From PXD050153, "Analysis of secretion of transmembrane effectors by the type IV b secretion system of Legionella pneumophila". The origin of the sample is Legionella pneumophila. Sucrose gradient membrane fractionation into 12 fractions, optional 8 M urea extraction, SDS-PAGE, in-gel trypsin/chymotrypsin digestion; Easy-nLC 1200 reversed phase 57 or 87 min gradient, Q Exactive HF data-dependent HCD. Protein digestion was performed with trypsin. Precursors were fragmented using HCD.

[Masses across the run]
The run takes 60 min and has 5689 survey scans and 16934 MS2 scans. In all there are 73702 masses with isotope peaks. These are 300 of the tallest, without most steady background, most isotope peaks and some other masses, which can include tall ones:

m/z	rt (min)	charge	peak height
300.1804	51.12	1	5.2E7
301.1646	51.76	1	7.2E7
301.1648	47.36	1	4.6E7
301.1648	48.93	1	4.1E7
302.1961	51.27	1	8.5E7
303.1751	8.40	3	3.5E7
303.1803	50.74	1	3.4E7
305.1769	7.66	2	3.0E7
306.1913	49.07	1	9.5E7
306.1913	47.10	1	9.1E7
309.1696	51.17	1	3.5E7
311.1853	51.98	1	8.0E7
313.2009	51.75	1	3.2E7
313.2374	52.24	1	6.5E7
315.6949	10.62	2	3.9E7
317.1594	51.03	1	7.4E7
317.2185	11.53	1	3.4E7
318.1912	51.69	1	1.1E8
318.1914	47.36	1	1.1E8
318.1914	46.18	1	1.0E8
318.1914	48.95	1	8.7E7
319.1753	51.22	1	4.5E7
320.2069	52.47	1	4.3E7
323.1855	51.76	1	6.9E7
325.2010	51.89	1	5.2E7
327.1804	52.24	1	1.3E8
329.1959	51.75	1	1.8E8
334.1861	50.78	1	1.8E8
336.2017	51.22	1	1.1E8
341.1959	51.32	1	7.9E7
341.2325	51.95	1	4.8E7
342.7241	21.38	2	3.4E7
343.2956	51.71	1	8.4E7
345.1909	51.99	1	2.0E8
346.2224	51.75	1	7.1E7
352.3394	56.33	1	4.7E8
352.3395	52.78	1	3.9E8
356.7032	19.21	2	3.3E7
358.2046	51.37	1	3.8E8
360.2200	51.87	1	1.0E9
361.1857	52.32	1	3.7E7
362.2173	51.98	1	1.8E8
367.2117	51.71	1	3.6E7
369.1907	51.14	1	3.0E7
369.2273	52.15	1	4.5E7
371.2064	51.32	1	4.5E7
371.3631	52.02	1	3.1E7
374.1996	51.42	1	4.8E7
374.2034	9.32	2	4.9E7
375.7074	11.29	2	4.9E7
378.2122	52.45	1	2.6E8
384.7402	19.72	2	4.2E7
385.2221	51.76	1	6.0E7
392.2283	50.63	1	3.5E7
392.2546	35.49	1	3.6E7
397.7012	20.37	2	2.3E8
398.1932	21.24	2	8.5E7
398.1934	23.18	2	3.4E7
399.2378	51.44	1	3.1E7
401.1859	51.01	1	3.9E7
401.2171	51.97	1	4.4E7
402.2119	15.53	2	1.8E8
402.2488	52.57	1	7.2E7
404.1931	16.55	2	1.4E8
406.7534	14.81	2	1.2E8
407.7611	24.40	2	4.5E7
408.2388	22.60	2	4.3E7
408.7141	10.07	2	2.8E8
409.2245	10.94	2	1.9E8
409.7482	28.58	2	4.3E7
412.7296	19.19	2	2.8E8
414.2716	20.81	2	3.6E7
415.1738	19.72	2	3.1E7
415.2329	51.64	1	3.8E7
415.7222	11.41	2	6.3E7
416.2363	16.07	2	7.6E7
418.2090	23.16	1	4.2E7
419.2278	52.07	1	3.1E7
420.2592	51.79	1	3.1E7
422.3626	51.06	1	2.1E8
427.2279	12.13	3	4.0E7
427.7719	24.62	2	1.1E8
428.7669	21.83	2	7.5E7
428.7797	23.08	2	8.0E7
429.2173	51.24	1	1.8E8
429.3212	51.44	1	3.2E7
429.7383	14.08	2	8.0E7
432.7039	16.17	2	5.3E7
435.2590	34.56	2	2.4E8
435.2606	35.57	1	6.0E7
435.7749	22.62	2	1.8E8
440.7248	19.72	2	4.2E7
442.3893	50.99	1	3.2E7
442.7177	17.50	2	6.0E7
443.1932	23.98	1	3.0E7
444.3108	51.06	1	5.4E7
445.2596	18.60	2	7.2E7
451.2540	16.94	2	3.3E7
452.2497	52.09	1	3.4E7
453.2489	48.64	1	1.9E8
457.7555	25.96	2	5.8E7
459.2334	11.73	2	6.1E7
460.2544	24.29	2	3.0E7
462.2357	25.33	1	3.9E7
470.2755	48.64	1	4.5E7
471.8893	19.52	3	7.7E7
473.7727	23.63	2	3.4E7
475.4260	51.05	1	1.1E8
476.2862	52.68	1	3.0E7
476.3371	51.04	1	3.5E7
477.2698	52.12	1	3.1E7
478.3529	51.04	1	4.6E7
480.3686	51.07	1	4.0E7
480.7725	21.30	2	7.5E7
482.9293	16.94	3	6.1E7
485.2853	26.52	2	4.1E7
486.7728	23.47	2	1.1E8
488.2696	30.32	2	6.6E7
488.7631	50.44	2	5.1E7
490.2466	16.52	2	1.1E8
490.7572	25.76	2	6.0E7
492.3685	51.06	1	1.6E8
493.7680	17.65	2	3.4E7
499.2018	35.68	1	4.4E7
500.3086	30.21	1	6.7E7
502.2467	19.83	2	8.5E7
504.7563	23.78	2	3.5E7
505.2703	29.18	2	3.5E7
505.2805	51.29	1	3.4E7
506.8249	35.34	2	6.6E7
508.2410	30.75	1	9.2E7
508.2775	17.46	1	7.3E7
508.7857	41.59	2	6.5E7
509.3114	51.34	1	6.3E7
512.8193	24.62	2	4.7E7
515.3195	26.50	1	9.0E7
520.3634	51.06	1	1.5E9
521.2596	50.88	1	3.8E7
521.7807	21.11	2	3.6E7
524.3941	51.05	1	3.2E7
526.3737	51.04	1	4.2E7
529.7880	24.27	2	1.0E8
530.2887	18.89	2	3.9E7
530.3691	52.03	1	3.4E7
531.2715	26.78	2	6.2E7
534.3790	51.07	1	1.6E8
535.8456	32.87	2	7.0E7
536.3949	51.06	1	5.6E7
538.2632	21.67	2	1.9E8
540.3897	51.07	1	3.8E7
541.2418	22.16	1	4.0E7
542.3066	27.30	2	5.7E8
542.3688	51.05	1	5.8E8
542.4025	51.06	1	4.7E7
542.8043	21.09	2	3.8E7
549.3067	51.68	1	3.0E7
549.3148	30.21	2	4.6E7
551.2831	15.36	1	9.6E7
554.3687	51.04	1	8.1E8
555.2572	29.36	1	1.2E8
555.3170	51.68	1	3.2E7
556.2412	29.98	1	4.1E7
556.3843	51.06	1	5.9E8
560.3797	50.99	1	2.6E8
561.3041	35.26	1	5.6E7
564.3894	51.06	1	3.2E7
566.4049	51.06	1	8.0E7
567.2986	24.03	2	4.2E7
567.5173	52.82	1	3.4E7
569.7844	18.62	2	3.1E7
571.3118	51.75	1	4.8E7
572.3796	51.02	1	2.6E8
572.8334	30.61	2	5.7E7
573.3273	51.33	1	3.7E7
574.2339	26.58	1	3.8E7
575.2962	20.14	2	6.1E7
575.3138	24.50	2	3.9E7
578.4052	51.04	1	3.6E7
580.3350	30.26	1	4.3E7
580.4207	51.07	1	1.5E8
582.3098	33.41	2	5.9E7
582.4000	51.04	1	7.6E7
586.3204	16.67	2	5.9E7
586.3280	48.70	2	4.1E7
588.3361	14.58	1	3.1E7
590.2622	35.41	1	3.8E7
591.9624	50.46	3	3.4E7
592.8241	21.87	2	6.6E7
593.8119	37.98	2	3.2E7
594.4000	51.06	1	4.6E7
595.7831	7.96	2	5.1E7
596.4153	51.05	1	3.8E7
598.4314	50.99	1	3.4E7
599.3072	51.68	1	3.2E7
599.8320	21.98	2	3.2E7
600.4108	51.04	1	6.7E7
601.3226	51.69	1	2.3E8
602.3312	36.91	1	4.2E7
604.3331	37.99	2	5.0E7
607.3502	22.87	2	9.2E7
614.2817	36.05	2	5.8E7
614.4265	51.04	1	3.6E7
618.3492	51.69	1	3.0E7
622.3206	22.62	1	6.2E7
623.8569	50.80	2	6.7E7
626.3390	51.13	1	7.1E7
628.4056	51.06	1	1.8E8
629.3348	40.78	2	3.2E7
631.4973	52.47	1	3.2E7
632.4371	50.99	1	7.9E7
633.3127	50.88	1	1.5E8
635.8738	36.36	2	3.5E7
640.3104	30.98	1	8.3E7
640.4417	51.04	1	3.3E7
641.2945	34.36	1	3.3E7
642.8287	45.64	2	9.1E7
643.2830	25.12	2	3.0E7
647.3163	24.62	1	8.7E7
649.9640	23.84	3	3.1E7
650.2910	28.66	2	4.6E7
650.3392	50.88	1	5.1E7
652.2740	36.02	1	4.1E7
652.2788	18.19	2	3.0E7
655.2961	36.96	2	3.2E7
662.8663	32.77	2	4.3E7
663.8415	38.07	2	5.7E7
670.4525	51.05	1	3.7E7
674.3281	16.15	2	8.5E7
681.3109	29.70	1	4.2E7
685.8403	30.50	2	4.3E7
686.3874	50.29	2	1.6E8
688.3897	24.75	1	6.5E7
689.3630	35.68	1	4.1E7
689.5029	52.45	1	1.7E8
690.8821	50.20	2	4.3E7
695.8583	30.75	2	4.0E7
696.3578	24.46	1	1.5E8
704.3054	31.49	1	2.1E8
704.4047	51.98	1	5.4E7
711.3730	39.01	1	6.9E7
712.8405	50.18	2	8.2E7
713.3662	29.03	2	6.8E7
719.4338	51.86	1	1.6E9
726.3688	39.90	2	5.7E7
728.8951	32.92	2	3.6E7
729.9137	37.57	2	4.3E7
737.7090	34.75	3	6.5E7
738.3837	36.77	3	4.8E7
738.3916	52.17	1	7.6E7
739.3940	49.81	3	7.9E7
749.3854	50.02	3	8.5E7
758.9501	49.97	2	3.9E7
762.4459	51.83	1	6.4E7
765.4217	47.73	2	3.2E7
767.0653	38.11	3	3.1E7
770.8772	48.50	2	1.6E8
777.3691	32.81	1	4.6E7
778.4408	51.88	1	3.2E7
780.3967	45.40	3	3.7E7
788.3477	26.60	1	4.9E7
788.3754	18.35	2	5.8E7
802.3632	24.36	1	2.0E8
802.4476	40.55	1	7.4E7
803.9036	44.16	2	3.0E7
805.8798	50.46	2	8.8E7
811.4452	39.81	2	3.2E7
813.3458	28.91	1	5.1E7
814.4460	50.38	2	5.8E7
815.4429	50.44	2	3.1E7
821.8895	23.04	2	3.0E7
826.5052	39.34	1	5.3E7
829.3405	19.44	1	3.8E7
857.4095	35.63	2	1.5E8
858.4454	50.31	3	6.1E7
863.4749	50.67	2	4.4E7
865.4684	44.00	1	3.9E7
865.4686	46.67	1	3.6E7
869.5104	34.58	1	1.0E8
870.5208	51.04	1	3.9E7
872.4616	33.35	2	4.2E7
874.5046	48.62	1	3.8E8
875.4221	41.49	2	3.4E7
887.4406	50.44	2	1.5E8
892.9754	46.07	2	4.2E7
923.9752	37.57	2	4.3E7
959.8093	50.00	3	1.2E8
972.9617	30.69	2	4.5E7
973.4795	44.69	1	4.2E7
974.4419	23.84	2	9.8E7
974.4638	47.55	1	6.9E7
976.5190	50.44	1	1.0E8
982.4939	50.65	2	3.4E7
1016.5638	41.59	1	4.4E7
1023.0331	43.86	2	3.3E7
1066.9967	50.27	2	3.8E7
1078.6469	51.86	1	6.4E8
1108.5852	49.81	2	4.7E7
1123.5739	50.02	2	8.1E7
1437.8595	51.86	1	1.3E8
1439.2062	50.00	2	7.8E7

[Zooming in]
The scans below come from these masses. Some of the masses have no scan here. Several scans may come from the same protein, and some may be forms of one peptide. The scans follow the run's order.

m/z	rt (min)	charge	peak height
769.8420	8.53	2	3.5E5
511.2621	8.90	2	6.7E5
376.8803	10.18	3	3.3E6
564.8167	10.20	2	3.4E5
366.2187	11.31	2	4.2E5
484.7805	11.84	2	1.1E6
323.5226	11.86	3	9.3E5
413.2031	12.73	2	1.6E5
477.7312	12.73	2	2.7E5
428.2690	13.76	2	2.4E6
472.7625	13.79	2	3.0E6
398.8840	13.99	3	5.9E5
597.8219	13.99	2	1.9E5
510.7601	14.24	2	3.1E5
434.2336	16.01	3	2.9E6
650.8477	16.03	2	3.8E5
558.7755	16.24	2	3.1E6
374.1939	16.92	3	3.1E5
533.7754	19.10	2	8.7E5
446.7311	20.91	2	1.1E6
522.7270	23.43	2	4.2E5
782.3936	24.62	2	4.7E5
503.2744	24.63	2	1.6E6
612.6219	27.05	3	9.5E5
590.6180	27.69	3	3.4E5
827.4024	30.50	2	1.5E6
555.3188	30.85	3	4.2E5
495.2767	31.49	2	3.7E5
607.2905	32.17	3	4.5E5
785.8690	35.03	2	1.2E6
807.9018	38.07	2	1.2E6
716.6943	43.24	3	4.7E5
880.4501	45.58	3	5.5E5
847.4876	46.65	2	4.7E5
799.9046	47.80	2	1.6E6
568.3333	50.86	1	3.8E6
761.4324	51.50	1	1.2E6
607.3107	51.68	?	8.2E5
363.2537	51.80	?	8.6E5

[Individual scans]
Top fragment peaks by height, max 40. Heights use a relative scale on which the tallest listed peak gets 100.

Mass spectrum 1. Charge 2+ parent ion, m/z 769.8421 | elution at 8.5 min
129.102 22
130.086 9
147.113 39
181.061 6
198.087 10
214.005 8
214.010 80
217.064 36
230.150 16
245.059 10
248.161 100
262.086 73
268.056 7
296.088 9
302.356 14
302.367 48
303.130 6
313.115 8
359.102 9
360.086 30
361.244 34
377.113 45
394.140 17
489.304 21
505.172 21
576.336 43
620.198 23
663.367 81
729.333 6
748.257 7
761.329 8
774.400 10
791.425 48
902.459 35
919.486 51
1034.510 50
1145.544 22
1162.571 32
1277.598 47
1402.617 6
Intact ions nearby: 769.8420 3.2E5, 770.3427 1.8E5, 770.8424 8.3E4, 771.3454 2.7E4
Identified fragments:
147.11,y1 +K
248.16,y2 +T
361.24,y3 +I
489.30,y4 +Q
576.34,y5 +S
663.37,y6 +S
791.43,y7 +Q
919.49,y8 +Q
1034.51,y9 +D
1162.57,y10 +Q
1277.60,y11 +D
262.09,b2 +M[Oxidation]N
377.11,b3 +D
505.17,b4 +Q
620.20,b5 +D
748.26,b6 +Q
129.10,y1-H2O
130.09,y1-NH3
230.15,y2-H2O
774.40,y7-NH3
902.46,y8-NH3
1145.54,y10-NH3
198.09,b2-CH4SO
245.06,b2-NH3
313.12,b3-CH4SO
359.10,b3-H2O
360.09,b3-NH3
761.33,p-NH3^2
303.13,internal-QSS
Sequences that fit:
  M[Oxidation]NDQDQQSSQITK 99%
Source protein: RNA polymerase sigma factor RpoD (rpoD, A0A2S6F425)

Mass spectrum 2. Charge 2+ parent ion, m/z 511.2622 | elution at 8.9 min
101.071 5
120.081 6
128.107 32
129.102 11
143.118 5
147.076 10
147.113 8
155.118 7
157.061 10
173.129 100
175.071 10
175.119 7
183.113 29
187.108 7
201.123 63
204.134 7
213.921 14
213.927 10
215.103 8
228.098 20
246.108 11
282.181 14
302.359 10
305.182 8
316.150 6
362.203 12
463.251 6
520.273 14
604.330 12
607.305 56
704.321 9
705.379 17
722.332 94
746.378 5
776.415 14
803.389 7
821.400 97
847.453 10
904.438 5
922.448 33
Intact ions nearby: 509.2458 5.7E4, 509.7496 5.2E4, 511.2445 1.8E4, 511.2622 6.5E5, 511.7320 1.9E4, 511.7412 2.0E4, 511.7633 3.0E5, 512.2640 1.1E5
Identified fragments:
147.11,y1 +K
604.33,y6
705.38,y7 +T
776.42,y8 +A
847.45,y9 +A
175.07,b2 +SS
246.11,b3 +A
129.10,y1-H2O
157.06,b2-H2O
228.10,b3-H2O
147.08,a2
Sequences that fit:
  SSAATGSAIEK 99%
Source protein: Ferrochelatase (hemH, Q5ZYE7)

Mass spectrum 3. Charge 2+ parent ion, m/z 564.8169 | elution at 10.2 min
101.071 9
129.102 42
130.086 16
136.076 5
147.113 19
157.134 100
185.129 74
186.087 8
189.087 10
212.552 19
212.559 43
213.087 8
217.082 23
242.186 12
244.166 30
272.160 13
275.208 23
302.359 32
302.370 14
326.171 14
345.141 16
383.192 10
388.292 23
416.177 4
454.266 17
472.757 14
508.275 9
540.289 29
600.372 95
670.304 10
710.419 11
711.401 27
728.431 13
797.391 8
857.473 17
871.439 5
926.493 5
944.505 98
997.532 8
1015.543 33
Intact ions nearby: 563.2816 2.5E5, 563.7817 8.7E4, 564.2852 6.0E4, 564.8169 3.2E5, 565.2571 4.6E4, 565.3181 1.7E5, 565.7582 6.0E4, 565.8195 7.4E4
Identified fragments:
147.11,y1 +K
275.21,y2 +K
388.29,y3 +I
600.37,y5 +PD
728.43,y6 +Q
857.47,y7 +E
944.51,y8 +S
472.76,y8^2
1015.54,y9 +A
508.28,y9^2
185.13,b2 +LA
272.16,b3 +S
129.10,y1-H2O
130.09,y1-NH3
710.42,y6-H2O
711.40,y6-NH3
926.49,y8-H2O
997.53,y9-H2O
383.19,b4-H2O
157.13,a2
244.17,a3
189.09,internal-SE-CO
213.09,internal-PD
217.08,internal-SE
242.19,internal-IK
326.17,internal-PDI
345.14,internal-SEQ
416.18,internal-ASEQ
454.27,internal-PDIK
101.07,imm(Q)
Sequences that fit:
  LASEQPDIKK 99%
Source protein: SPOR domain-containing protein (JBJ86_05245, A0AAN5PEV8)

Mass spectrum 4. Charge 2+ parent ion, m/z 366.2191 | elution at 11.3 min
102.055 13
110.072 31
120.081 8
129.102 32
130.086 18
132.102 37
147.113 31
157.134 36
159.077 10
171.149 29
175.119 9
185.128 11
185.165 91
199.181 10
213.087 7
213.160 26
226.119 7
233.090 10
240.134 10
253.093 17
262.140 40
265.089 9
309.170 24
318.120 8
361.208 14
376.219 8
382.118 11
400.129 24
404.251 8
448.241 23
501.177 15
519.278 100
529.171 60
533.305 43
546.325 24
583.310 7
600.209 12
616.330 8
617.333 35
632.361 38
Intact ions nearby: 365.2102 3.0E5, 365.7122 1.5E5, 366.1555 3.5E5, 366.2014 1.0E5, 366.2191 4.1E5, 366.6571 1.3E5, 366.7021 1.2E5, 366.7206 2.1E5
Identified fragments:
147.11,y1 +K
262.14,y2 +D
361.21,y3 +V
448.24,y4 +S
519.28,y5 +A
632.36,y6 +L
213.16,b2 +VL
129.10,y1-H2O
130.09,y1-NH3
185.17,a2
Sequences that fit:
  VLASVDK 99%
Source protein: RNA polymerase sigma factor RpoD (rpoD, A0A2S6F425)

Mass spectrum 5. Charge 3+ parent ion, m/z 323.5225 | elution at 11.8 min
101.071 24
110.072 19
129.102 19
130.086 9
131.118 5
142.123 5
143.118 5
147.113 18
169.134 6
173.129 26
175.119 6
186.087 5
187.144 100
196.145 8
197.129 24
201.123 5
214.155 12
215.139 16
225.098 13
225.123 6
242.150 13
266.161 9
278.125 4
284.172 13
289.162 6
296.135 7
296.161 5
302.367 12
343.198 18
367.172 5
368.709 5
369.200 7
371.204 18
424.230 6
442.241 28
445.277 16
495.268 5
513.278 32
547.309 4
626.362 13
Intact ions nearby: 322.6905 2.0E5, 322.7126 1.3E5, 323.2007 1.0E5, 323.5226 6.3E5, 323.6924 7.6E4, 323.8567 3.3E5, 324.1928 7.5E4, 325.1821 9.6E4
Identified fragments:
147.11,y1 +K
284.17,y2 +H
371.20,y3 +S
442.24,y4 +A
513.28,y5 +A
626.36,y6 +L
215.14,b2 +TI
343.20,b3 +Q
129.10,y1-H2O
130.09,y1-NH3
266.16,y2-H2O
424.23,y4-H2O
495.27,y5-H2O
368.71,y7-H2O^2
369.20,y7-NH3^2
197.13,b2-H2O
187.14,a2
214.16,internal-IQ-CO
225.10,internal-SH
242.15,internal-IQ
278.13,internal-ASH-H2O
296.14,internal-ASH
367.17,internal-AASH
101.07,imm(Q)
110.07,imm(H)
Sequences that fit:
  TIQLAASHK 99%
Source protein: SPOR domain-containing protein (JBJ86_05245, A0AAN5PEV8)

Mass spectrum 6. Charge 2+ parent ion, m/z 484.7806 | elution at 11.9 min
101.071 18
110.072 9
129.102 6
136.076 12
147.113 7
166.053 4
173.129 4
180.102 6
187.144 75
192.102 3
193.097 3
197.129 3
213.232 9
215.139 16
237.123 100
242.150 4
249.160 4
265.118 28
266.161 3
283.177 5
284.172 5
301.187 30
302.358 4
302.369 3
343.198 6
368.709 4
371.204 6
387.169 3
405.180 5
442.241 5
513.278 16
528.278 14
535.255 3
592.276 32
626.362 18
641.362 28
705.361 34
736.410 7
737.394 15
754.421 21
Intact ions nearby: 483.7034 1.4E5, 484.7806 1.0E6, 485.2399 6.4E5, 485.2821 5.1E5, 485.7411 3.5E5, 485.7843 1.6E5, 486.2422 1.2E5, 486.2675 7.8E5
Same neutral mass as scan 5, at another charge and at about the same time. Recurring here: scan 5's b2, b3, y1, y2, y3, y4, y5 and y6.
Identified fragments:
147.11,y1 +K
284.17,y2 +H
371.20,y3 +S
442.24,y4 +A
513.28,y5 +A
626.36,y6 +L
754.42,y7 +Q
215.14,b2 +TI
343.20,b3 +Q
129.10,y1-H2O
266.16,y2-H2O
736.41,y7-H2O
737.39,y7-NH3
368.71,y7-H2O^2
197.13,b2-H2O
187.14,a2
101.07,imm(Q)
110.07,imm(H)
Sequences that fit:
  TIQLAASHK 99%
Source protein: SPOR domain-containing protein (JBJ86_05245, A0AAN5PEV8)

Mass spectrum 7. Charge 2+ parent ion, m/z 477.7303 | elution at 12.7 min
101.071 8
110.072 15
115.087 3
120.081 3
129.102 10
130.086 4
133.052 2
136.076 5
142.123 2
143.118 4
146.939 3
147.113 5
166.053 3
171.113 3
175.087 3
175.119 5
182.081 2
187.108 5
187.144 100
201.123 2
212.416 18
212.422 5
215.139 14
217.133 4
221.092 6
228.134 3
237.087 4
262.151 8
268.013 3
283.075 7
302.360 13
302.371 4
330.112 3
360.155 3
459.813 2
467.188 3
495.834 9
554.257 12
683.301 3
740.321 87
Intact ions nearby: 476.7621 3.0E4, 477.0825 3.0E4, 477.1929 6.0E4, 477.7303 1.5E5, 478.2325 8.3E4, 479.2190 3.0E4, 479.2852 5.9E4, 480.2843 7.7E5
Identified fragments:
175.12,y1 +R
262.15,y2 +S
554.26,y4 +YE
683.30,y5 +E
740.32,y6 +G
215.14,b2 +TI
187.14,a2
143.12,internal-IG-CO
171.11,internal-IG
136.08,imm(Y)
Sequences that fit:
  TIGEYESR 98%
Source protein: SPOR domain-containing protein (JBJ86_05245, A0AAN5PEV8)

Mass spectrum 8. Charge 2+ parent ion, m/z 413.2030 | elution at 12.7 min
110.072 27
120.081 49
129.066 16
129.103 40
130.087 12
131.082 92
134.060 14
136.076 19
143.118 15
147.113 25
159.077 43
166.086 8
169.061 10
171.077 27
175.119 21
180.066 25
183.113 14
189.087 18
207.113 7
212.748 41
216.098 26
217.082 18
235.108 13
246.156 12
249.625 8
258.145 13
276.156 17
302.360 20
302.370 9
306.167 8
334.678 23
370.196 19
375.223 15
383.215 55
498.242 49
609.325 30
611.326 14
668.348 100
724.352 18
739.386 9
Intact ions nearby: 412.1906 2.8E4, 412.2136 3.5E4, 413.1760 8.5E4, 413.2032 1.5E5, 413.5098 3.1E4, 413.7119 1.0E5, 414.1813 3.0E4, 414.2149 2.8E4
Identified fragments:
147.11,y1 +K
276.16,y2 +E
375.22,y3 +V
609.33,y5 +SF
724.35,y6 +D
217.08,b2 +TD
129.10,y1-H2O
130.09,y1-NH3
258.15,y2-H2O
189.09,a2
120.08,imm(F)
Sequences that fit:
  TDSFVEK 99%
Source protein: SdeD (lpg2509, Q5ZSK8)

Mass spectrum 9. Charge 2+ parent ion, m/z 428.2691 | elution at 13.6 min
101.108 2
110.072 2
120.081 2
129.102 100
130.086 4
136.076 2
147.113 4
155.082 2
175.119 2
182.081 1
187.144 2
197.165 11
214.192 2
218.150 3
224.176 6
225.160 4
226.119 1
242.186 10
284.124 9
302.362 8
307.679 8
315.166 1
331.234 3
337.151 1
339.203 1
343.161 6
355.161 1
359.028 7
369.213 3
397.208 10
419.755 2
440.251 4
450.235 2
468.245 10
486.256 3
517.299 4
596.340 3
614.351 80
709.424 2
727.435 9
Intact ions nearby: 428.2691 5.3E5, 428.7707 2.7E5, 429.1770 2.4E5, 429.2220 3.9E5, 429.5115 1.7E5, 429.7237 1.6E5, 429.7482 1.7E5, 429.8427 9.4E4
Identified fragments:
147.11,y1 +K
218.15,y2 +A
331.23,y3 +L
517.30,y5 +GE
614.35,y6 +P
307.68,y6^2
727.44,y7 +L
242.19,b2 +KL
709.42,b7
129.10,y1-H2O
130.09,y1-NH3
596.34,y6-H2O
224.18,b2-H2O
225.16,b2-NH3
101.11,a1
214.19,a2
419.76,p-NH3^2
155.08,internal-PG
284.12,internal-PGE
397.21,internal-LPGE
468.25,internal-PGELA
Sequences that fit:
  KLPGELAK 99%
Source protein: SPOR domain-containing protein (JBJ86_05245, A0AAN5PEV8)

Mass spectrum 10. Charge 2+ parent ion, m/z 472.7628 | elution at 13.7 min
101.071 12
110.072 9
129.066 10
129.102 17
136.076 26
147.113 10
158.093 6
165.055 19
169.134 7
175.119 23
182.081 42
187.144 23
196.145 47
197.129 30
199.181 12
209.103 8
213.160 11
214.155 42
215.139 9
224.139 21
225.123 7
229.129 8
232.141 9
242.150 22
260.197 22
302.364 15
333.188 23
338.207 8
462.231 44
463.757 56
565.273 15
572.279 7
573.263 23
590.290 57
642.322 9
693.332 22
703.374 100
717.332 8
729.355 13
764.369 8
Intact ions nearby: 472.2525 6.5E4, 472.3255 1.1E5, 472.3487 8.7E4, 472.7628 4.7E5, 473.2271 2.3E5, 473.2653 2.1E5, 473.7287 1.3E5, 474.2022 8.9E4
Identified fragments:
175.12,y1 +R
232.14,y2 +G
333.19,y3 +T
462.23,y4 +E
590.29,y5 +Q
703.37,y6 +L
242.15,b2 +QI
158.09,y1-NH3
572.28,y5-H2O
573.26,y5-NH3
224.14,b2-H2O
225.12,b2-NH3
338.21,b3-NH3
101.07,a1
214.16,a2
463.76,p-H2O^2
Sequences that fit:
  QILQETGR 99%
Source protein: RNA polymerase sigma factor RpoD (rpoD, A0A2S6F425)

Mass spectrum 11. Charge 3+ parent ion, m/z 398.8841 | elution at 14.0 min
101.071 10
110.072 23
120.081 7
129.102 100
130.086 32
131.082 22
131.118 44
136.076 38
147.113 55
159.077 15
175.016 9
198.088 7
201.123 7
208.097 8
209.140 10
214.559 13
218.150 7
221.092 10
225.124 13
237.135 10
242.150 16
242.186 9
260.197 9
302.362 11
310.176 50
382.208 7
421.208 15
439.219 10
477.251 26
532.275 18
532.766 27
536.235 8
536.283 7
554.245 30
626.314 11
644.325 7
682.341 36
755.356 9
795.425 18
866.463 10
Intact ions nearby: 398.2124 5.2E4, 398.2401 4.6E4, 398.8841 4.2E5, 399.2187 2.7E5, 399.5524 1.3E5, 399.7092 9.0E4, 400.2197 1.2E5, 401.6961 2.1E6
Identified fragments:
147.11,y1 +K
310.18,y2 +Y
439.22,y3 +E
554.25,y4 +D
682.34,y5 +K
795.43,y6 +L
866.46,y7 +A
477.25,y8^2 +S
242.15,b2 +LQ
129.10,y1-H2O
130.09,y1-NH3
421.21,y3-H2O
536.24,y4-H2O
532.28,y9-H2O^2
532.77,y9-NH3^2
225.12,b2-NH3
382.21,b4-H2O
131.08,internal-SA-CO
159.08,internal-SA
242.19,internal-LK
101.07,imm(Q)
136.08,imm(Y)
Sequences that fit:
  LQSALKDEYK 99%
Source protein: Ferrochelatase (hemH, Q5ZYE7)

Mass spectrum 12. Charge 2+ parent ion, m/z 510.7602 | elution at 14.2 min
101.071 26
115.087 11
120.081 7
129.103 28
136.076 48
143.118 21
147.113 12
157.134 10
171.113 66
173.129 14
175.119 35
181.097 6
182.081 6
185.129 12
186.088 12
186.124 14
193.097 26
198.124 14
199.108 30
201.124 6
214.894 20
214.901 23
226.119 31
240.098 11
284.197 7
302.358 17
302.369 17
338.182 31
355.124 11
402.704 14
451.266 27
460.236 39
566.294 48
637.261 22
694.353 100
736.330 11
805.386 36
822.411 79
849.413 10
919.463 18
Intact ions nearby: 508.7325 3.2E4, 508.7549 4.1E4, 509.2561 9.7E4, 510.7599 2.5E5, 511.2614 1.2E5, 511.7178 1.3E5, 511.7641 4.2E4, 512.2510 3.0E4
Identified fragments:
175.12,y1 +R
338.18,y2 +Y
451.27,y3 +I
566.29,y4 +D
694.35,y5 +Q
822.41,y6 +Q
919.46,y7 +P
460.24,y7^2
199.11,b2 +TP
805.39,y6-NH3
402.70,y6-H2O^2
181.10,b2-H2O
171.11,a2
198.12,internal-PQ-CO
226.12,internal-PQ
101.07,imm(Q)
136.08,imm(Y)
Sequences that fit:
  TPQQDIYR 99%
Source protein: TolC family protein (JBJ86_13830, A0AAN5T2M9)

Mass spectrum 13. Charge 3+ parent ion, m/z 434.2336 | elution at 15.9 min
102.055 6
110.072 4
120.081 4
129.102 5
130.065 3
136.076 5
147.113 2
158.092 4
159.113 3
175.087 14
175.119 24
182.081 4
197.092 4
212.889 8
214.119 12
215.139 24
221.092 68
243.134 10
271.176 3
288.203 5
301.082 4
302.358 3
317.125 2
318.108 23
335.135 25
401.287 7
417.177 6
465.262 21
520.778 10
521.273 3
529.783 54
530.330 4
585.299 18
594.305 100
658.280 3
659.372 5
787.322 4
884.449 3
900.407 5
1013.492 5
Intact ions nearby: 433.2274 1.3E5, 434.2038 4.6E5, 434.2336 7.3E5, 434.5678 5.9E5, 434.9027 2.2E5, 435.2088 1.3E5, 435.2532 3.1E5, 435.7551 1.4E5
Identified fragments:
175.12,y1 +R
288.20,y2 +L
401.29,y3 +I
530.33,y4 +E
659.37,y5 +E
465.26,y7^2 +NR
529.78,y8^2 +E
594.31,y9^2 +E
243.13,b2 +IE
900.41,b7
1013.49,b8 +I
158.09,y1-NH3
271.18,y2-NH3
520.78,y8-H2O^2
521.27,y8-NH3^2
585.30,y9-H2O^2
215.14,a2
102.06,imm(E)
Sequences that fit:
  IEENREEILR 99%
Source protein: RNA polymerase sigma factor RpoD (rpoD, A0A2S6F425)

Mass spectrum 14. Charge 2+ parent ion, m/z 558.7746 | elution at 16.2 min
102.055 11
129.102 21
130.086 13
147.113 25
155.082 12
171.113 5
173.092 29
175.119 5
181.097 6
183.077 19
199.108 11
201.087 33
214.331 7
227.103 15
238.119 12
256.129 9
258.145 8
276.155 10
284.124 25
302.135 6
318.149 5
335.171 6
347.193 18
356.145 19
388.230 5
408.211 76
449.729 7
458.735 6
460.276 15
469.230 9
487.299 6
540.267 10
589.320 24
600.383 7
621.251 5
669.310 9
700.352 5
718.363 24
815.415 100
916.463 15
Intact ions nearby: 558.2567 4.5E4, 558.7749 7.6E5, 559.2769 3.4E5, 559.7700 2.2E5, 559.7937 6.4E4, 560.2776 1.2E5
Identified fragments:
147.11,y1 +K
276.16,y2 +E
347.19,y3 +A
460.28,y4 +L
589.32,y5 +E
718.36,y6 +E
815.42,y7 +P
408.21,y7^2
916.46,y8 +T
458.74,y8^2
201.09,b2 +EA
302.14,b3 +T
129.10,y1-H2O
130.09,y1-NH3
258.15,y2-H2O
700.35,y6-H2O
449.73,y8-H2O^2
183.08,b2-H2O
284.12,b3-H2O
102.06,a1
173.09,a2
171.11,internal-TP-CO
181.10,internal-TP-H2O
199.11,internal-TP
227.10,internal-PE
356.15,internal-PEE
469.23,internal-PEEL
540.27,internal-PEELA
669.31,internal-PEELAE
Sequences that fit:
  EATPEELAEK 99%
Source protein: RNA polymerase sigma factor RpoD (rpoD, A0A2S6F425)

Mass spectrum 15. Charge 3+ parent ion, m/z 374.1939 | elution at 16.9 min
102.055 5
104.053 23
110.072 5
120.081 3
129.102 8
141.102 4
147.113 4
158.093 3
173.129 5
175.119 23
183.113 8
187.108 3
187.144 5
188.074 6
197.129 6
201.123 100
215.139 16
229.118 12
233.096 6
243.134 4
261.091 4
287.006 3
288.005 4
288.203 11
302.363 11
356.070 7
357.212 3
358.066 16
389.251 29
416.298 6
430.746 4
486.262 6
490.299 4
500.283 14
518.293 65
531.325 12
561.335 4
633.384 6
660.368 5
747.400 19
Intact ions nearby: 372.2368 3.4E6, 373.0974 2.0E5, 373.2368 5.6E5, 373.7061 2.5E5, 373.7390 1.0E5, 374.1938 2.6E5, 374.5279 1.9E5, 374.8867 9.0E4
Identified fragments:
175.12,y1 +R
288.20,y2 +I
416.30,y3 +K
531.33,y4 +D
660.37,y5 +E
747.40,y6 +S
430.75,y7^2 +L
261.09,b2 +ME
158.09,y1-NH3
486.26,y8-H2O^2
233.10,a2
357.21,internal-DKI
102.06,imm(E)
104.05,imm(M)
Sequences that fit:
  MELSEDKIR 99%
Source protein: RNA polymerase sigma factor RpoD (rpoD, A0A2S6F425)

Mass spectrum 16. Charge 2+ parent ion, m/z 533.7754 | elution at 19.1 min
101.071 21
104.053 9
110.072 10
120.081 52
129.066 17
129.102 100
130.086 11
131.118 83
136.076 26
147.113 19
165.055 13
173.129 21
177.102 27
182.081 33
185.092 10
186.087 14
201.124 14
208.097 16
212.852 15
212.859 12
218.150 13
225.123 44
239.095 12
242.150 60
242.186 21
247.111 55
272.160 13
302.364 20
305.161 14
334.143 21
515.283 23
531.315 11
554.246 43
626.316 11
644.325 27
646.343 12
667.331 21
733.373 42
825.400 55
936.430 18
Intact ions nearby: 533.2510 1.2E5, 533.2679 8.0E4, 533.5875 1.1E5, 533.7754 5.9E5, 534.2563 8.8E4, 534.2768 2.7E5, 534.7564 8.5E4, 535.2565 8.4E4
Against scan 11, this peptide measures about 128.09 Da lighter. The peaks in common include that scan's b2. Moved by the same mass: that scan's y2 to 182.08 (y1 here), y5 to 554.25 (y4 here), y6 to 667.33 (y5 here).
Identified fragments:
182.08,y1 +Y
554.25,y4 +KDE
667.33,y5 +L
825.40,y7 +SA
242.15,b2 +LQ
936.43,y8-NH3
225.12,b2-NH3
272.16,internal-SAL
101.07,imm(Q)
136.08,imm(Y)
Sequences that fit:
  LQSALKDEY 99%
Source protein: Ferrochelatase (hemH, Q5ZYE7)

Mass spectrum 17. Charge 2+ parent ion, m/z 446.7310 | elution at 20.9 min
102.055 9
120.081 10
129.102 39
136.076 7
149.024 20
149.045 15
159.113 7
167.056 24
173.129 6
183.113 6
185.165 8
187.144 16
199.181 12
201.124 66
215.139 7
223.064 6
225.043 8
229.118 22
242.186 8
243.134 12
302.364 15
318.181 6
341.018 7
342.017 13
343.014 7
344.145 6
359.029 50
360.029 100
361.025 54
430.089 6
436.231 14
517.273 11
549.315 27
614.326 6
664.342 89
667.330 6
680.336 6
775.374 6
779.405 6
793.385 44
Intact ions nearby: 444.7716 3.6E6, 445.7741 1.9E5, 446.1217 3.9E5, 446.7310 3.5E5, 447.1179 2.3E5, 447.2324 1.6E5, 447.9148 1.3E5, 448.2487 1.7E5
Identified fragments:
436.23,y3 +NRF
549.32,y4 +I
664.34,y5 +D
793.39,y6 +E
229.12,b2 +VE
344.15,b3 +D
775.37,y6-H2O
201.12,a2
102.06,imm(E)
120.08,imm(F)
Sequences that fit:
  VEDINRF 95%
Source protein: SPOR domain-containing protein (JBJ86_05245, A0AAN5PEV8)

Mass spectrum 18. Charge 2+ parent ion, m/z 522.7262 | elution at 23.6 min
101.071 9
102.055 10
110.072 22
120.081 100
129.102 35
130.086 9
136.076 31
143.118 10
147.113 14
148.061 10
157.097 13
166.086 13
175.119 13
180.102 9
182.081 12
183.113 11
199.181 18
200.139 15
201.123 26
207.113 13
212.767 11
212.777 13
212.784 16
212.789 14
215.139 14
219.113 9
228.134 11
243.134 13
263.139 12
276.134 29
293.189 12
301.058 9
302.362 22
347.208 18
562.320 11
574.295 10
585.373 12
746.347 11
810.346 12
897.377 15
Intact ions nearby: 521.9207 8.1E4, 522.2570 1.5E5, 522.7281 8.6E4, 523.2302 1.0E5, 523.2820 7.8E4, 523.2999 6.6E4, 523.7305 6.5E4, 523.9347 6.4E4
Identified fragments:
166.09,y1 +F
263.14,y2 +P
810.35,y6
897.38,y7 +S
746.35,y6-CH4SO
207.11,a2
102.06,imm(E)
120.08,imm(F)
Sequences that fit:
  FSDM[Oxidation]ERPF 75%
Source protein: Amino acid permease (I8Y58_000205, A0AAN5R3H8), if the peptide is right

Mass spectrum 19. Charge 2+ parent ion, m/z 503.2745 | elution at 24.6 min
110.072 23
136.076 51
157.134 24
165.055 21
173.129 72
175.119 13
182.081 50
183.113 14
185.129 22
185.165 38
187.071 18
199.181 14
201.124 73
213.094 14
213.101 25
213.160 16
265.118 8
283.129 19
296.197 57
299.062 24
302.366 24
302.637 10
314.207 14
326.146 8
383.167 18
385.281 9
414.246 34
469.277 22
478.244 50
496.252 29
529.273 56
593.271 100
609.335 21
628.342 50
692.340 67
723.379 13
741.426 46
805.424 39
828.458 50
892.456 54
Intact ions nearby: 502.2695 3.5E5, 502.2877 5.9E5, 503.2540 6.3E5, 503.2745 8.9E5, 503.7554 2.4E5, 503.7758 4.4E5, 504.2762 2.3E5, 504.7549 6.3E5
Identified fragments:
175.12,y1 +R
478.24,y4 +GVM[Oxidation]
593.27,y5 +D
692.34,y6 +V
805.42,y7 +L
892.46,y8 +S
201.12,b2 +IS
314.21,b3 +L
414.25,y4-CH4SO
529.27,y5-CH4SO
628.34,y6-CH4SO
741.43,y7-CH4SO
828.46,y8-CH4SO
183.11,b2-H2O
296.20,b3-H2O
173.13,a2
185.17,internal-LV-CO
213.16,internal-LV
Sequences that fit:
  ISLVDGVM[Oxidation]R 99%
Source protein: Amino acid permease (I8Y58_000205, A0AAN5R3H8)

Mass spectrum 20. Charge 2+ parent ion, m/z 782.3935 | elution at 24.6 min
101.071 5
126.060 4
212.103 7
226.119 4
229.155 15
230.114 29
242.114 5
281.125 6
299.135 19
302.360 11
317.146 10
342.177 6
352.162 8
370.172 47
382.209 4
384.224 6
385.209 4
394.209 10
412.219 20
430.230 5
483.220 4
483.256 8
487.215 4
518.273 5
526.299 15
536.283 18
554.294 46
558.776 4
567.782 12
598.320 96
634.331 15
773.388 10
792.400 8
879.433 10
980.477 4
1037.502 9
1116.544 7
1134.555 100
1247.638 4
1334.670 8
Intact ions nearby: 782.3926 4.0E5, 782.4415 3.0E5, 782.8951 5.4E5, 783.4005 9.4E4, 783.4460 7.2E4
Identified fragments:
634.33,y6
792.40,y8 +GT
879.43,y9 +S
980.48,y10 +T
1037.50,y11 +G
1134.56,y12 +P
567.78,y12^2
1247.64,y13 +L
1334.67,y14 +S
230.11,b2 +QT
317.15,b3 +S
430.23,b4 +L
1116.54,y12-H2O
558.78,y12-H2O^2
212.10,b2-H2O
299.14,b3-H2O
412.22,b4-H2O
101.07,a1
773.39,p-H2O^2
Sequences that fit:
  QTSLPGTSGTPGFTGR 99%
Source protein: Porin family protein (JBJ86_06135, A0AAN5PIP3)

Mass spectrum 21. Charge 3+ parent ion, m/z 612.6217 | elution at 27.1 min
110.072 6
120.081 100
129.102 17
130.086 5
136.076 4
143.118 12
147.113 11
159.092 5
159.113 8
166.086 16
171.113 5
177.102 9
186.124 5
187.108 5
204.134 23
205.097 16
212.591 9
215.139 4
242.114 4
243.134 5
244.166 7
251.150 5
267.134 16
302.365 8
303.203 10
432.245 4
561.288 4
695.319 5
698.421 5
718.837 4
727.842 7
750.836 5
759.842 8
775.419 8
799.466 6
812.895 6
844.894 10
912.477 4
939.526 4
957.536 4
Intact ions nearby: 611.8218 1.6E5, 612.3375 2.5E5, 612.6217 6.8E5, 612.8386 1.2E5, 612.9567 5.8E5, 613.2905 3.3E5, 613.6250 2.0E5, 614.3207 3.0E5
Identified fragments:
147.11,y1 +K
204.13,y2 +G
303.20,y3 +V
432.25,y4 +E
561.29,y5 +E
775.42,y7 +TL
912.48,y8 +H
695.32,y12^2
759.84,y13^2 +E
844.89,y15^2 +GI
205.10,b2 +FG
129.10,y1-H2O
130.09,y1-NH3
186.12,y2-H2O
187.11,y2-NH3
727.84,y13-CH4SO^2
750.84,y13-H2O^2
812.90,y15-CH4SO^2
177.10,a2
143.12,internal-GI-CO
171.11,internal-GI
215.14,internal-TL
243.13,internal-IE
110.07,imm(H)
120.08,imm(F)
Sequences that fit:
  FGIEM[Oxidation]NTDHTLEEVGK 99%
Source protein: RNA polymerase sigma factor RpoD (rpoD, A0A2S6F425)

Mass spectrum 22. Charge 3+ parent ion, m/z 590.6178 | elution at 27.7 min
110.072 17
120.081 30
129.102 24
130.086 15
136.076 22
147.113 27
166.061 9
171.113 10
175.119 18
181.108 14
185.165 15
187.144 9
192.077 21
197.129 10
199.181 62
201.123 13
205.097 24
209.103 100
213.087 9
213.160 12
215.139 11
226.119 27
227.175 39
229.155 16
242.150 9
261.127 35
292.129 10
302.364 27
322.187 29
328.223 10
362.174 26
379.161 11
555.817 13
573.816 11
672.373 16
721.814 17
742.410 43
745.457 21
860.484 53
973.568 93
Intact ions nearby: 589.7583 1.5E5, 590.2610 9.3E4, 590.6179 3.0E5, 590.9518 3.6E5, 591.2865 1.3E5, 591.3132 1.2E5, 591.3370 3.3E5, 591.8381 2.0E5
Identified fragments:
147.11,y1 +K
672.37,y5
721.81,y11^2
227.18,b2 +IL
328.22,b3 +T
129.10,y1-H2O
130.09,y1-NH3
199.18,a2
110.07,imm(H)
Sequences that fit:
  ILTPC[Carbamidomethyl]M[Oxidation]NDHPEWIK 80%
Source protein: Ferrochelatase (hemH, Q5ZYE7), if the peptide is right

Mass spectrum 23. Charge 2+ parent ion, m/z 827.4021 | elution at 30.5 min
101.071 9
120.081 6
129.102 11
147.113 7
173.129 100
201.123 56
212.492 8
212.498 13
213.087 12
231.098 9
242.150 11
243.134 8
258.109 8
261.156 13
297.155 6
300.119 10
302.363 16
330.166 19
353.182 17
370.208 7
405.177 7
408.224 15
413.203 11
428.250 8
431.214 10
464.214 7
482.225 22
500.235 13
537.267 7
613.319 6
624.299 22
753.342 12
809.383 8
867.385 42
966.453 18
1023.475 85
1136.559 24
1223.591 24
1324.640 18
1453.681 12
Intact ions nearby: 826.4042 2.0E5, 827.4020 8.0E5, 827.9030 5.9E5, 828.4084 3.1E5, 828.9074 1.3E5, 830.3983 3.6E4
Identified fragments: -
Sequences that fit: none found

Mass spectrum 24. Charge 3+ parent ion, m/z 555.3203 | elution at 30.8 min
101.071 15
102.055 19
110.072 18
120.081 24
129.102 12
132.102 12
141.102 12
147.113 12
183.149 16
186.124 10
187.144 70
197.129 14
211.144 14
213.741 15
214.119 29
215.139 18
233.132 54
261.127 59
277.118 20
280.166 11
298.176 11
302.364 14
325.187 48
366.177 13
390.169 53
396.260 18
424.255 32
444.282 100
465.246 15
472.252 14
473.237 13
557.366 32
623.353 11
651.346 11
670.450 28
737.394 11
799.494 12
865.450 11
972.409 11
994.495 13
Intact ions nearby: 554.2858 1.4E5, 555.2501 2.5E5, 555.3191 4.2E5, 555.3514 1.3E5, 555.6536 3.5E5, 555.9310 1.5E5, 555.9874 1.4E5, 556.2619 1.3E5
Identified fragments:
147.11,y1 +K
444.28,y4 +PSI
557.37,y5 +I
670.45,y6 +I
799.49,y7 +E
215.14,b2 +TL
623.35,b6
737.39,b7 +N
865.45,b8 +Q
994.50,b9 +E
129.10,y1-H2O
197.13,b2-H2O
187.14,a2
280.17,internal-IPS-H2O
298.18,internal-IPS
101.07,imm(Q)
102.06,imm(E)
110.07,imm(H)
Sequences that fit:
  TLSHLANQEIIPSIK 99%
Source protein: Ferrochelatase (hemH, Q5ZYE7)

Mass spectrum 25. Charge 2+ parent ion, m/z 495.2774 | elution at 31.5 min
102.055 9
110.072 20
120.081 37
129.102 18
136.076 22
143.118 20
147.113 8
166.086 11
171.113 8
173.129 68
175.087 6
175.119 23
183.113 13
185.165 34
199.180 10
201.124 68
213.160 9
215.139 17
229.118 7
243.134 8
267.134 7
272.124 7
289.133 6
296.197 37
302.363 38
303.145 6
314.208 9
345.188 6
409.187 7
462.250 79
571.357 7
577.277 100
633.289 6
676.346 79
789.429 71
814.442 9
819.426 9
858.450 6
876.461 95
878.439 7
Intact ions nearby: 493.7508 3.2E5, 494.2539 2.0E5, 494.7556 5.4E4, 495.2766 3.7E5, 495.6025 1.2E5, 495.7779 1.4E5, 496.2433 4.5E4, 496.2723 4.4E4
Relative to scan 19, the neutral mass is about 15.99 Da lighter. Recurring here: scan 19's b2, b3 and y1. Moved by the same mass: that scan's y4 to 462.25, y5 to 577.28, y6 to 676.35, y7 to 789.43, y8 to 876.46.
Identified fragments:
175.12,y1 +R
462.25,y4 +GVM
577.28,y5 +D
676.35,y6 +V
789.43,y7 +L
876.46,y8 +S
201.12,b2 +IS
314.21,b3 +L
289.13,y2-NH3
858.45,y8-H2O
183.11,b2-H2O
296.20,b3-H2O
173.13,a2
185.17,internal-LV-CO
213.16,internal-LV
272.12,internal-VDG
Sequences that fit:
  ISLVDGVMR 99%
Source protein: Amino acid permease (I8Y58_000205, A0AAN5R3H8)

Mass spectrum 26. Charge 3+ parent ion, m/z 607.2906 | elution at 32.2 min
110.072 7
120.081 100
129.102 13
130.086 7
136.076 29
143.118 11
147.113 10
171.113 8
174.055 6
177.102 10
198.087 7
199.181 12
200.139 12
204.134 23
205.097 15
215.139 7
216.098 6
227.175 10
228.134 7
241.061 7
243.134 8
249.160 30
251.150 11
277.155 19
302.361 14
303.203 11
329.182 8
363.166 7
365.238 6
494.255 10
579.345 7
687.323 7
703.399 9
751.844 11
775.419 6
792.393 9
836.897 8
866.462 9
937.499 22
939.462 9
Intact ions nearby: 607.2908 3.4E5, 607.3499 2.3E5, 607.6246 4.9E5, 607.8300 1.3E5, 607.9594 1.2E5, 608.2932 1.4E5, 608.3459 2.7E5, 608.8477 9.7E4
Compared with scan 21, the neutral mass is about 15.99 Da lighter. Shared peaks include that scan's b2, y1, y2, y3 and y7. Shifted by that mass, divided by the ion's charge: that scan's y12^2 to 687.32, y13^2 to 751.84, y15^2 to 836.90.
Identified fragments:
147.11,y1 +K
204.13,y2 +G
303.20,y3 +V
775.42,y7
687.32,y12^2
751.84,y13^2 +E
836.90,y15^2 +GI
205.10,b2 +FG
129.10,y1-H2O
130.09,y1-NH3
177.10,a2
143.12,internal-GI-CO
171.11,internal-GI
198.09,internal-NT-H2O
215.14,internal-TL
216.10,internal-NT
243.13,internal-IE
110.07,imm(H)
120.08,imm(F)
Sequences that fit:
  FGIEMNTDHTLEEVGK 99%
Source protein: RNA polymerase sigma factor RpoD (rpoD, A0A2S6F425)

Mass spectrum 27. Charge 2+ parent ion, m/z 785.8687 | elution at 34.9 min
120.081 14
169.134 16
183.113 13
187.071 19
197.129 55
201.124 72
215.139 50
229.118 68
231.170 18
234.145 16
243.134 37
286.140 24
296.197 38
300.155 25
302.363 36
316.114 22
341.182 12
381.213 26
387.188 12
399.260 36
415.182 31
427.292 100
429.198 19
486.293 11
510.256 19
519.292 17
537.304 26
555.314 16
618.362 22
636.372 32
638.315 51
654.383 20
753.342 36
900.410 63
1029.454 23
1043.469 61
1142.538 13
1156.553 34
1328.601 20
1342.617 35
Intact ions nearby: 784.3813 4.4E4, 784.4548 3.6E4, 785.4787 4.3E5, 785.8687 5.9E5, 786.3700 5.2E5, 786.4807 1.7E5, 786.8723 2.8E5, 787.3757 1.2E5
Identified fragments: -
Sequences that fit: none found

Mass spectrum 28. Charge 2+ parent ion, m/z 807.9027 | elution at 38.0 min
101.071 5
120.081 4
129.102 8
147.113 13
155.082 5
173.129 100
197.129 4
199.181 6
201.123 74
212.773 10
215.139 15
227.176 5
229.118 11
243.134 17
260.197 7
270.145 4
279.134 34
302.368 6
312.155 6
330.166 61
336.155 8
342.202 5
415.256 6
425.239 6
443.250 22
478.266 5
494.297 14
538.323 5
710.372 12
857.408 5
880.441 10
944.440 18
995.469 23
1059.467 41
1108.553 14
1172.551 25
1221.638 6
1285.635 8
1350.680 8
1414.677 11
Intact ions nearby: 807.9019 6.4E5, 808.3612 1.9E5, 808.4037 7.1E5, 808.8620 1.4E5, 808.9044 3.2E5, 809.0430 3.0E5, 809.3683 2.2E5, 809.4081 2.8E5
Identified fragments:
147.11,y1 +K
260.20,y2 +L
494.30,y4 +SF
710.37,y6 +SE
857.41,y7 +M[Oxidation]
944.44,y8 +S
1059.47,y9 +D
1172.55,y10 +L
1285.64,y11 +L
1414.68,y12 +E
201.12,b2 +TV
330.17,b3 +E
443.25,b4 +L
129.10,y1-H2O
880.44,y8-CH4SO
995.47,y9-CH4SO
1108.55,y10-CH4SO
1221.64,y11-CH4SO
1350.68,y12-CH4SO
312.16,b3-H2O
425.24,b4-H2O
538.32,b5-H2O
173.13,a2
415.26,a4
199.18,internal-LL-CO
215.14,internal-EL-CO
227.18,internal-LL
229.12,internal-VE
243.13,internal-EL
342.20,internal-VEL
120.08,imm(F)
Sequences that fit:
  TVELLDSM[Oxidation]SESFLK 99%
Source protein: RNA polymerase sigma factor RpoD (rpoD, A0A2S6F425)

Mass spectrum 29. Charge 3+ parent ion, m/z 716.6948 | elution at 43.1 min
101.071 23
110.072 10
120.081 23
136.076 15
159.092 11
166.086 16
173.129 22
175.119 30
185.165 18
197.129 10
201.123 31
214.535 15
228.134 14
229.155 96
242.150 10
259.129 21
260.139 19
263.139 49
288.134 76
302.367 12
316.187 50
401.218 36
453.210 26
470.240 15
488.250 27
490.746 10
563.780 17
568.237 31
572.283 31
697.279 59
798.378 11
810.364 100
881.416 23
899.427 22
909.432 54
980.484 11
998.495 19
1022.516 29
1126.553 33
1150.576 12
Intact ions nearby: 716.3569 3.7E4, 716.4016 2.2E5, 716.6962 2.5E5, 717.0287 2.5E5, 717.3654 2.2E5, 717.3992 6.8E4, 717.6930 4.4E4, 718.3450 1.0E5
Identified fragments:
175.12,y1 +R
453.21,y3 +YD
568.24,y4 +D
697.28,y5 +E
810.36,y6 +L
909.43,y7 +V
1022.52,y8 +L
1150.58,y9 +Q
201.12,b2 +SL
572.28,b5 +AHY
798.38,b7 +PE
899.43,b8 +T
998.50,b9 +V
1126.55,b10 +Q
563.78,b10^2
881.42,b8-H2O
980.48,b9-H2O
490.75,b9-H2O^2
173.13,a2
228.13,internal-VQ
242.15,internal-QL
101.07,imm(Q)
110.07,imm(H)
136.08,imm(Y)
Sequences that fit:
  SLAHYPETVQLVLEDYDR 99%
Source protein: RNA polymerase sigma factor RpoD (rpoD, A0A2S6F425)

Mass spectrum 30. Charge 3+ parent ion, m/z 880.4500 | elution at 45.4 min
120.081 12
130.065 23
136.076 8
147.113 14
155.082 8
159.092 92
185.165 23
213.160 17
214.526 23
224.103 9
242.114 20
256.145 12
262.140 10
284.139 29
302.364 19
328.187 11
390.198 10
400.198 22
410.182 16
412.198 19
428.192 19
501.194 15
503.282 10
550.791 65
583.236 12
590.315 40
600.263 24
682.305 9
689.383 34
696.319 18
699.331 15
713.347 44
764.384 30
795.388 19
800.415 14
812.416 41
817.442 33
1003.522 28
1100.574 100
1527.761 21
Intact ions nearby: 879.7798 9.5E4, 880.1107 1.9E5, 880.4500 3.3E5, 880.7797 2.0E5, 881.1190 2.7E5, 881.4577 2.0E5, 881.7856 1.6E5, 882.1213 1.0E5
Identified fragments: -
Sequences that fit: not identified

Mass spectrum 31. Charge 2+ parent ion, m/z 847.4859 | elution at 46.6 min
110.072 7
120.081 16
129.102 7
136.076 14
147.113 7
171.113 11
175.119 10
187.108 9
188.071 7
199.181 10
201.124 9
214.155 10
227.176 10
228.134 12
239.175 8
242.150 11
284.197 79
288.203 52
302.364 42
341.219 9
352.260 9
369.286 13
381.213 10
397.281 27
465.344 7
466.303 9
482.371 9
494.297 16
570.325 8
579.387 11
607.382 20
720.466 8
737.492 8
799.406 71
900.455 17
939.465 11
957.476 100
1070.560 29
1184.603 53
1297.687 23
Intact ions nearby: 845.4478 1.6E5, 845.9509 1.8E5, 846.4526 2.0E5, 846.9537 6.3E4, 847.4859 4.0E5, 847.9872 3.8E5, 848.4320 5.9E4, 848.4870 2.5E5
Identified fragments:
175.12,y1 +R
288.20,y2 +I
799.41,y7
900.46,y8 +T
957.48,y9 +G
1070.56,y10 +L
1184.60,y11 +N
1297.69,y12 +L
171.11,b2 +GL
284.20,b3 +L
397.28,b4 +L
737.49,b7 +LNL
939.47,y9-H2O
607.38,b6-NH3
720.47,b7-NH3
369.29,a4
199.18,internal-LL-CO
227.18,internal-LL
228.13,internal-LN
341.22,internal-LLN
Sequences that fit:
  GLLLLNLGTPNNADIR 99%
Source protein: Ferrochelatase (hemH, Q5ZYE7)

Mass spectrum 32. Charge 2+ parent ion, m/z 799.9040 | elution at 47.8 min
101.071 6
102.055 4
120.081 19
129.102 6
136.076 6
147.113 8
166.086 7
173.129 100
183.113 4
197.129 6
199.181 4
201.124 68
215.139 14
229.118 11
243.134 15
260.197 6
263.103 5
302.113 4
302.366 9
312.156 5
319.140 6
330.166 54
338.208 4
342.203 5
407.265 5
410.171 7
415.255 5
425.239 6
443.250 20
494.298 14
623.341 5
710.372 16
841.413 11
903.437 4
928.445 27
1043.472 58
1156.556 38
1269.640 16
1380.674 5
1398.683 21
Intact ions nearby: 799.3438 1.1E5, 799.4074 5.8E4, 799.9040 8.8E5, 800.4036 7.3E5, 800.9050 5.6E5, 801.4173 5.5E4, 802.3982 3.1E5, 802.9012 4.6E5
Against scan 28, this peptide measures about 16.00 Da lighter. The peaks in common include that scan's b2, b3, b4, y1, y2, y4 and y6. Shifted by that mass: scan 28's y7 to 841.41, y8 to 928.45, y9 to 1043.47, y10 to 1156.56, y11 to 1269.64.
Identified fragments:
147.11,y1 +K
260.20,y2 +L
407.27,y3 +F
494.30,y4 +S
623.34,y5 +E
710.37,y6 +S
841.41,y7 +M
928.45,y8 +S
1043.47,y9 +D
1156.56,y10 +L
1269.64,y11 +L
1398.68,y12 +E
201.12,b2 +TV
330.17,b3 +E
443.25,b4 +L
129.10,y1-H2O
1380.67,y12-H2O
183.11,b2-H2O
312.16,b3-H2O
425.24,b4-H2O
173.13,a2
415.26,a4
215.14,internal-EL-CO
229.12,internal-VE
243.13,internal-EL
342.20,internal-VEL
102.06,imm(E)
120.08,imm(F)
Sequences that fit:
  TVELLDSMSESFLK 99%
Source protein: RNA polymerase sigma factor RpoD (rpoD, A0A2S6F425)

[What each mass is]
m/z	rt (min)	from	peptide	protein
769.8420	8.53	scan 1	M[Oxidation]NDQDQQSSQITK	rpoD
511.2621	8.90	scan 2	SSAATGSAIEK	hemH
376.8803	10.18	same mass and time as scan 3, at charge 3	LASEQPDIKK	SPOR domain-containing protein (A0AAN5PEV8)
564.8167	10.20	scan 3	LASEQPDIKK	SPOR domain-containing protein (A0AAN5PEV8)
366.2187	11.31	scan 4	VLASVDK	rpoD
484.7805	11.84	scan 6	TIQLAASHK	SPOR domain-containing protein (A0AAN5PEV8)
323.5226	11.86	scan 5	TIQLAASHK	SPOR domain-containing protein (A0AAN5PEV8)
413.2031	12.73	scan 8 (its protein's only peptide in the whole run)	TDSFVEK	SdeD (Q5ZSK8) (rests on one peptide)
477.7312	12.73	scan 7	TIGEYESR	SPOR domain-containing protein (A0AAN5PEV8)
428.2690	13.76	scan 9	KLPGELAK	SPOR domain-containing protein (A0AAN5PEV8)
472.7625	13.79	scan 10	QILQETGR	rpoD
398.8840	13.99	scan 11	LQSALKDEYK	hemH
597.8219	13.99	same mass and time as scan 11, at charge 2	LQSALKDEYK	hemH
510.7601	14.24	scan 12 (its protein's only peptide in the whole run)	TPQQDIYR	TolC family protein (A0AAN5T2M9) (rests on one peptide)
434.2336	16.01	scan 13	IEENREEILR	rpoD
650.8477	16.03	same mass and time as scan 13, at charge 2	IEENREEILR	rpoD
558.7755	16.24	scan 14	EATPEELAEK	rpoD
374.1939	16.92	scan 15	MELSEDKIR	rpoD
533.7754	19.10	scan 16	LQSALKDEY	hemH
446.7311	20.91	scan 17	VEDINRF	SPOR domain-containing protein (A0AAN5PEV8)
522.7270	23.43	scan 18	FSDM[Oxidation]ERPF (uncertain)	Amino acid permease (A0AAN5R3H8), if the peptide is right
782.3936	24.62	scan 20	QTSLPGTSGTPGFTGR	Porin family protein (A0AAN5PIP3)
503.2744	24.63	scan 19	ISLVDGVM[Oxidation]R	Amino acid permease (A0AAN5R3H8)
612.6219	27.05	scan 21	FGIEM[Oxidation]NTDHTLEEVGK	rpoD
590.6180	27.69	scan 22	ILTPC[Carbamidomethyl]M[Oxidation]NDHPEWIK (uncertain)	hemH, if the peptide is right
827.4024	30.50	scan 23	unlabelled	-
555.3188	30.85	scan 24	TLSHLANQEIIPSIK	hemH
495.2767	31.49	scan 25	ISLVDGVMR	Amino acid permease (A0AAN5R3H8)
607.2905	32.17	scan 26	FGIEMNTDHTLEEVGK	rpoD
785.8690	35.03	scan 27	unlabelled	-
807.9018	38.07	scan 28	TVELLDSM[Oxidation]SESFLK	rpoD
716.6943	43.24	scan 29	SLAHYPETVQLVLEDYDR	rpoD
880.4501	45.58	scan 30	unlabelled	-
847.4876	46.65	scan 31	GLLLLNLGTPNNADIR	hemH
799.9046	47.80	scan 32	TVELLDSMSESFLK	rpoD
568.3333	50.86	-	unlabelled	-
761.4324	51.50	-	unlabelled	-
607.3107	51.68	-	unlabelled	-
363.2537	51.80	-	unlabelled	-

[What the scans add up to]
- Scans 1, 4, 10, 13, 14, 15, 21, 26, 28, 29 and 32: 9 peptides of RNA polymerase sigma factor RpoD (rpoD, A0A2S6F425). These scans cover residues 5-17, 88-94, 138-155, 250-263, 337-346, 476-502 and 570-585 of its 623 residues.
- Scans 2, 11, 16, 24 and 31: 5 peptides of Ferrochelatase (hemH, Q5ZYE7). These scans cover residues 4-19, 84-93 and 128-153 of its 331 residues. Scan 22 may belong here too.
- Scans 3, 5, 6, 7, 9 and 17: 5 peptides of SPOR domain-containing protein (JBJ86_05245, A0AAN5PEV8). These scans cover residues 388-397, 404-419, 445-452 and 461-468 of its 483 residues.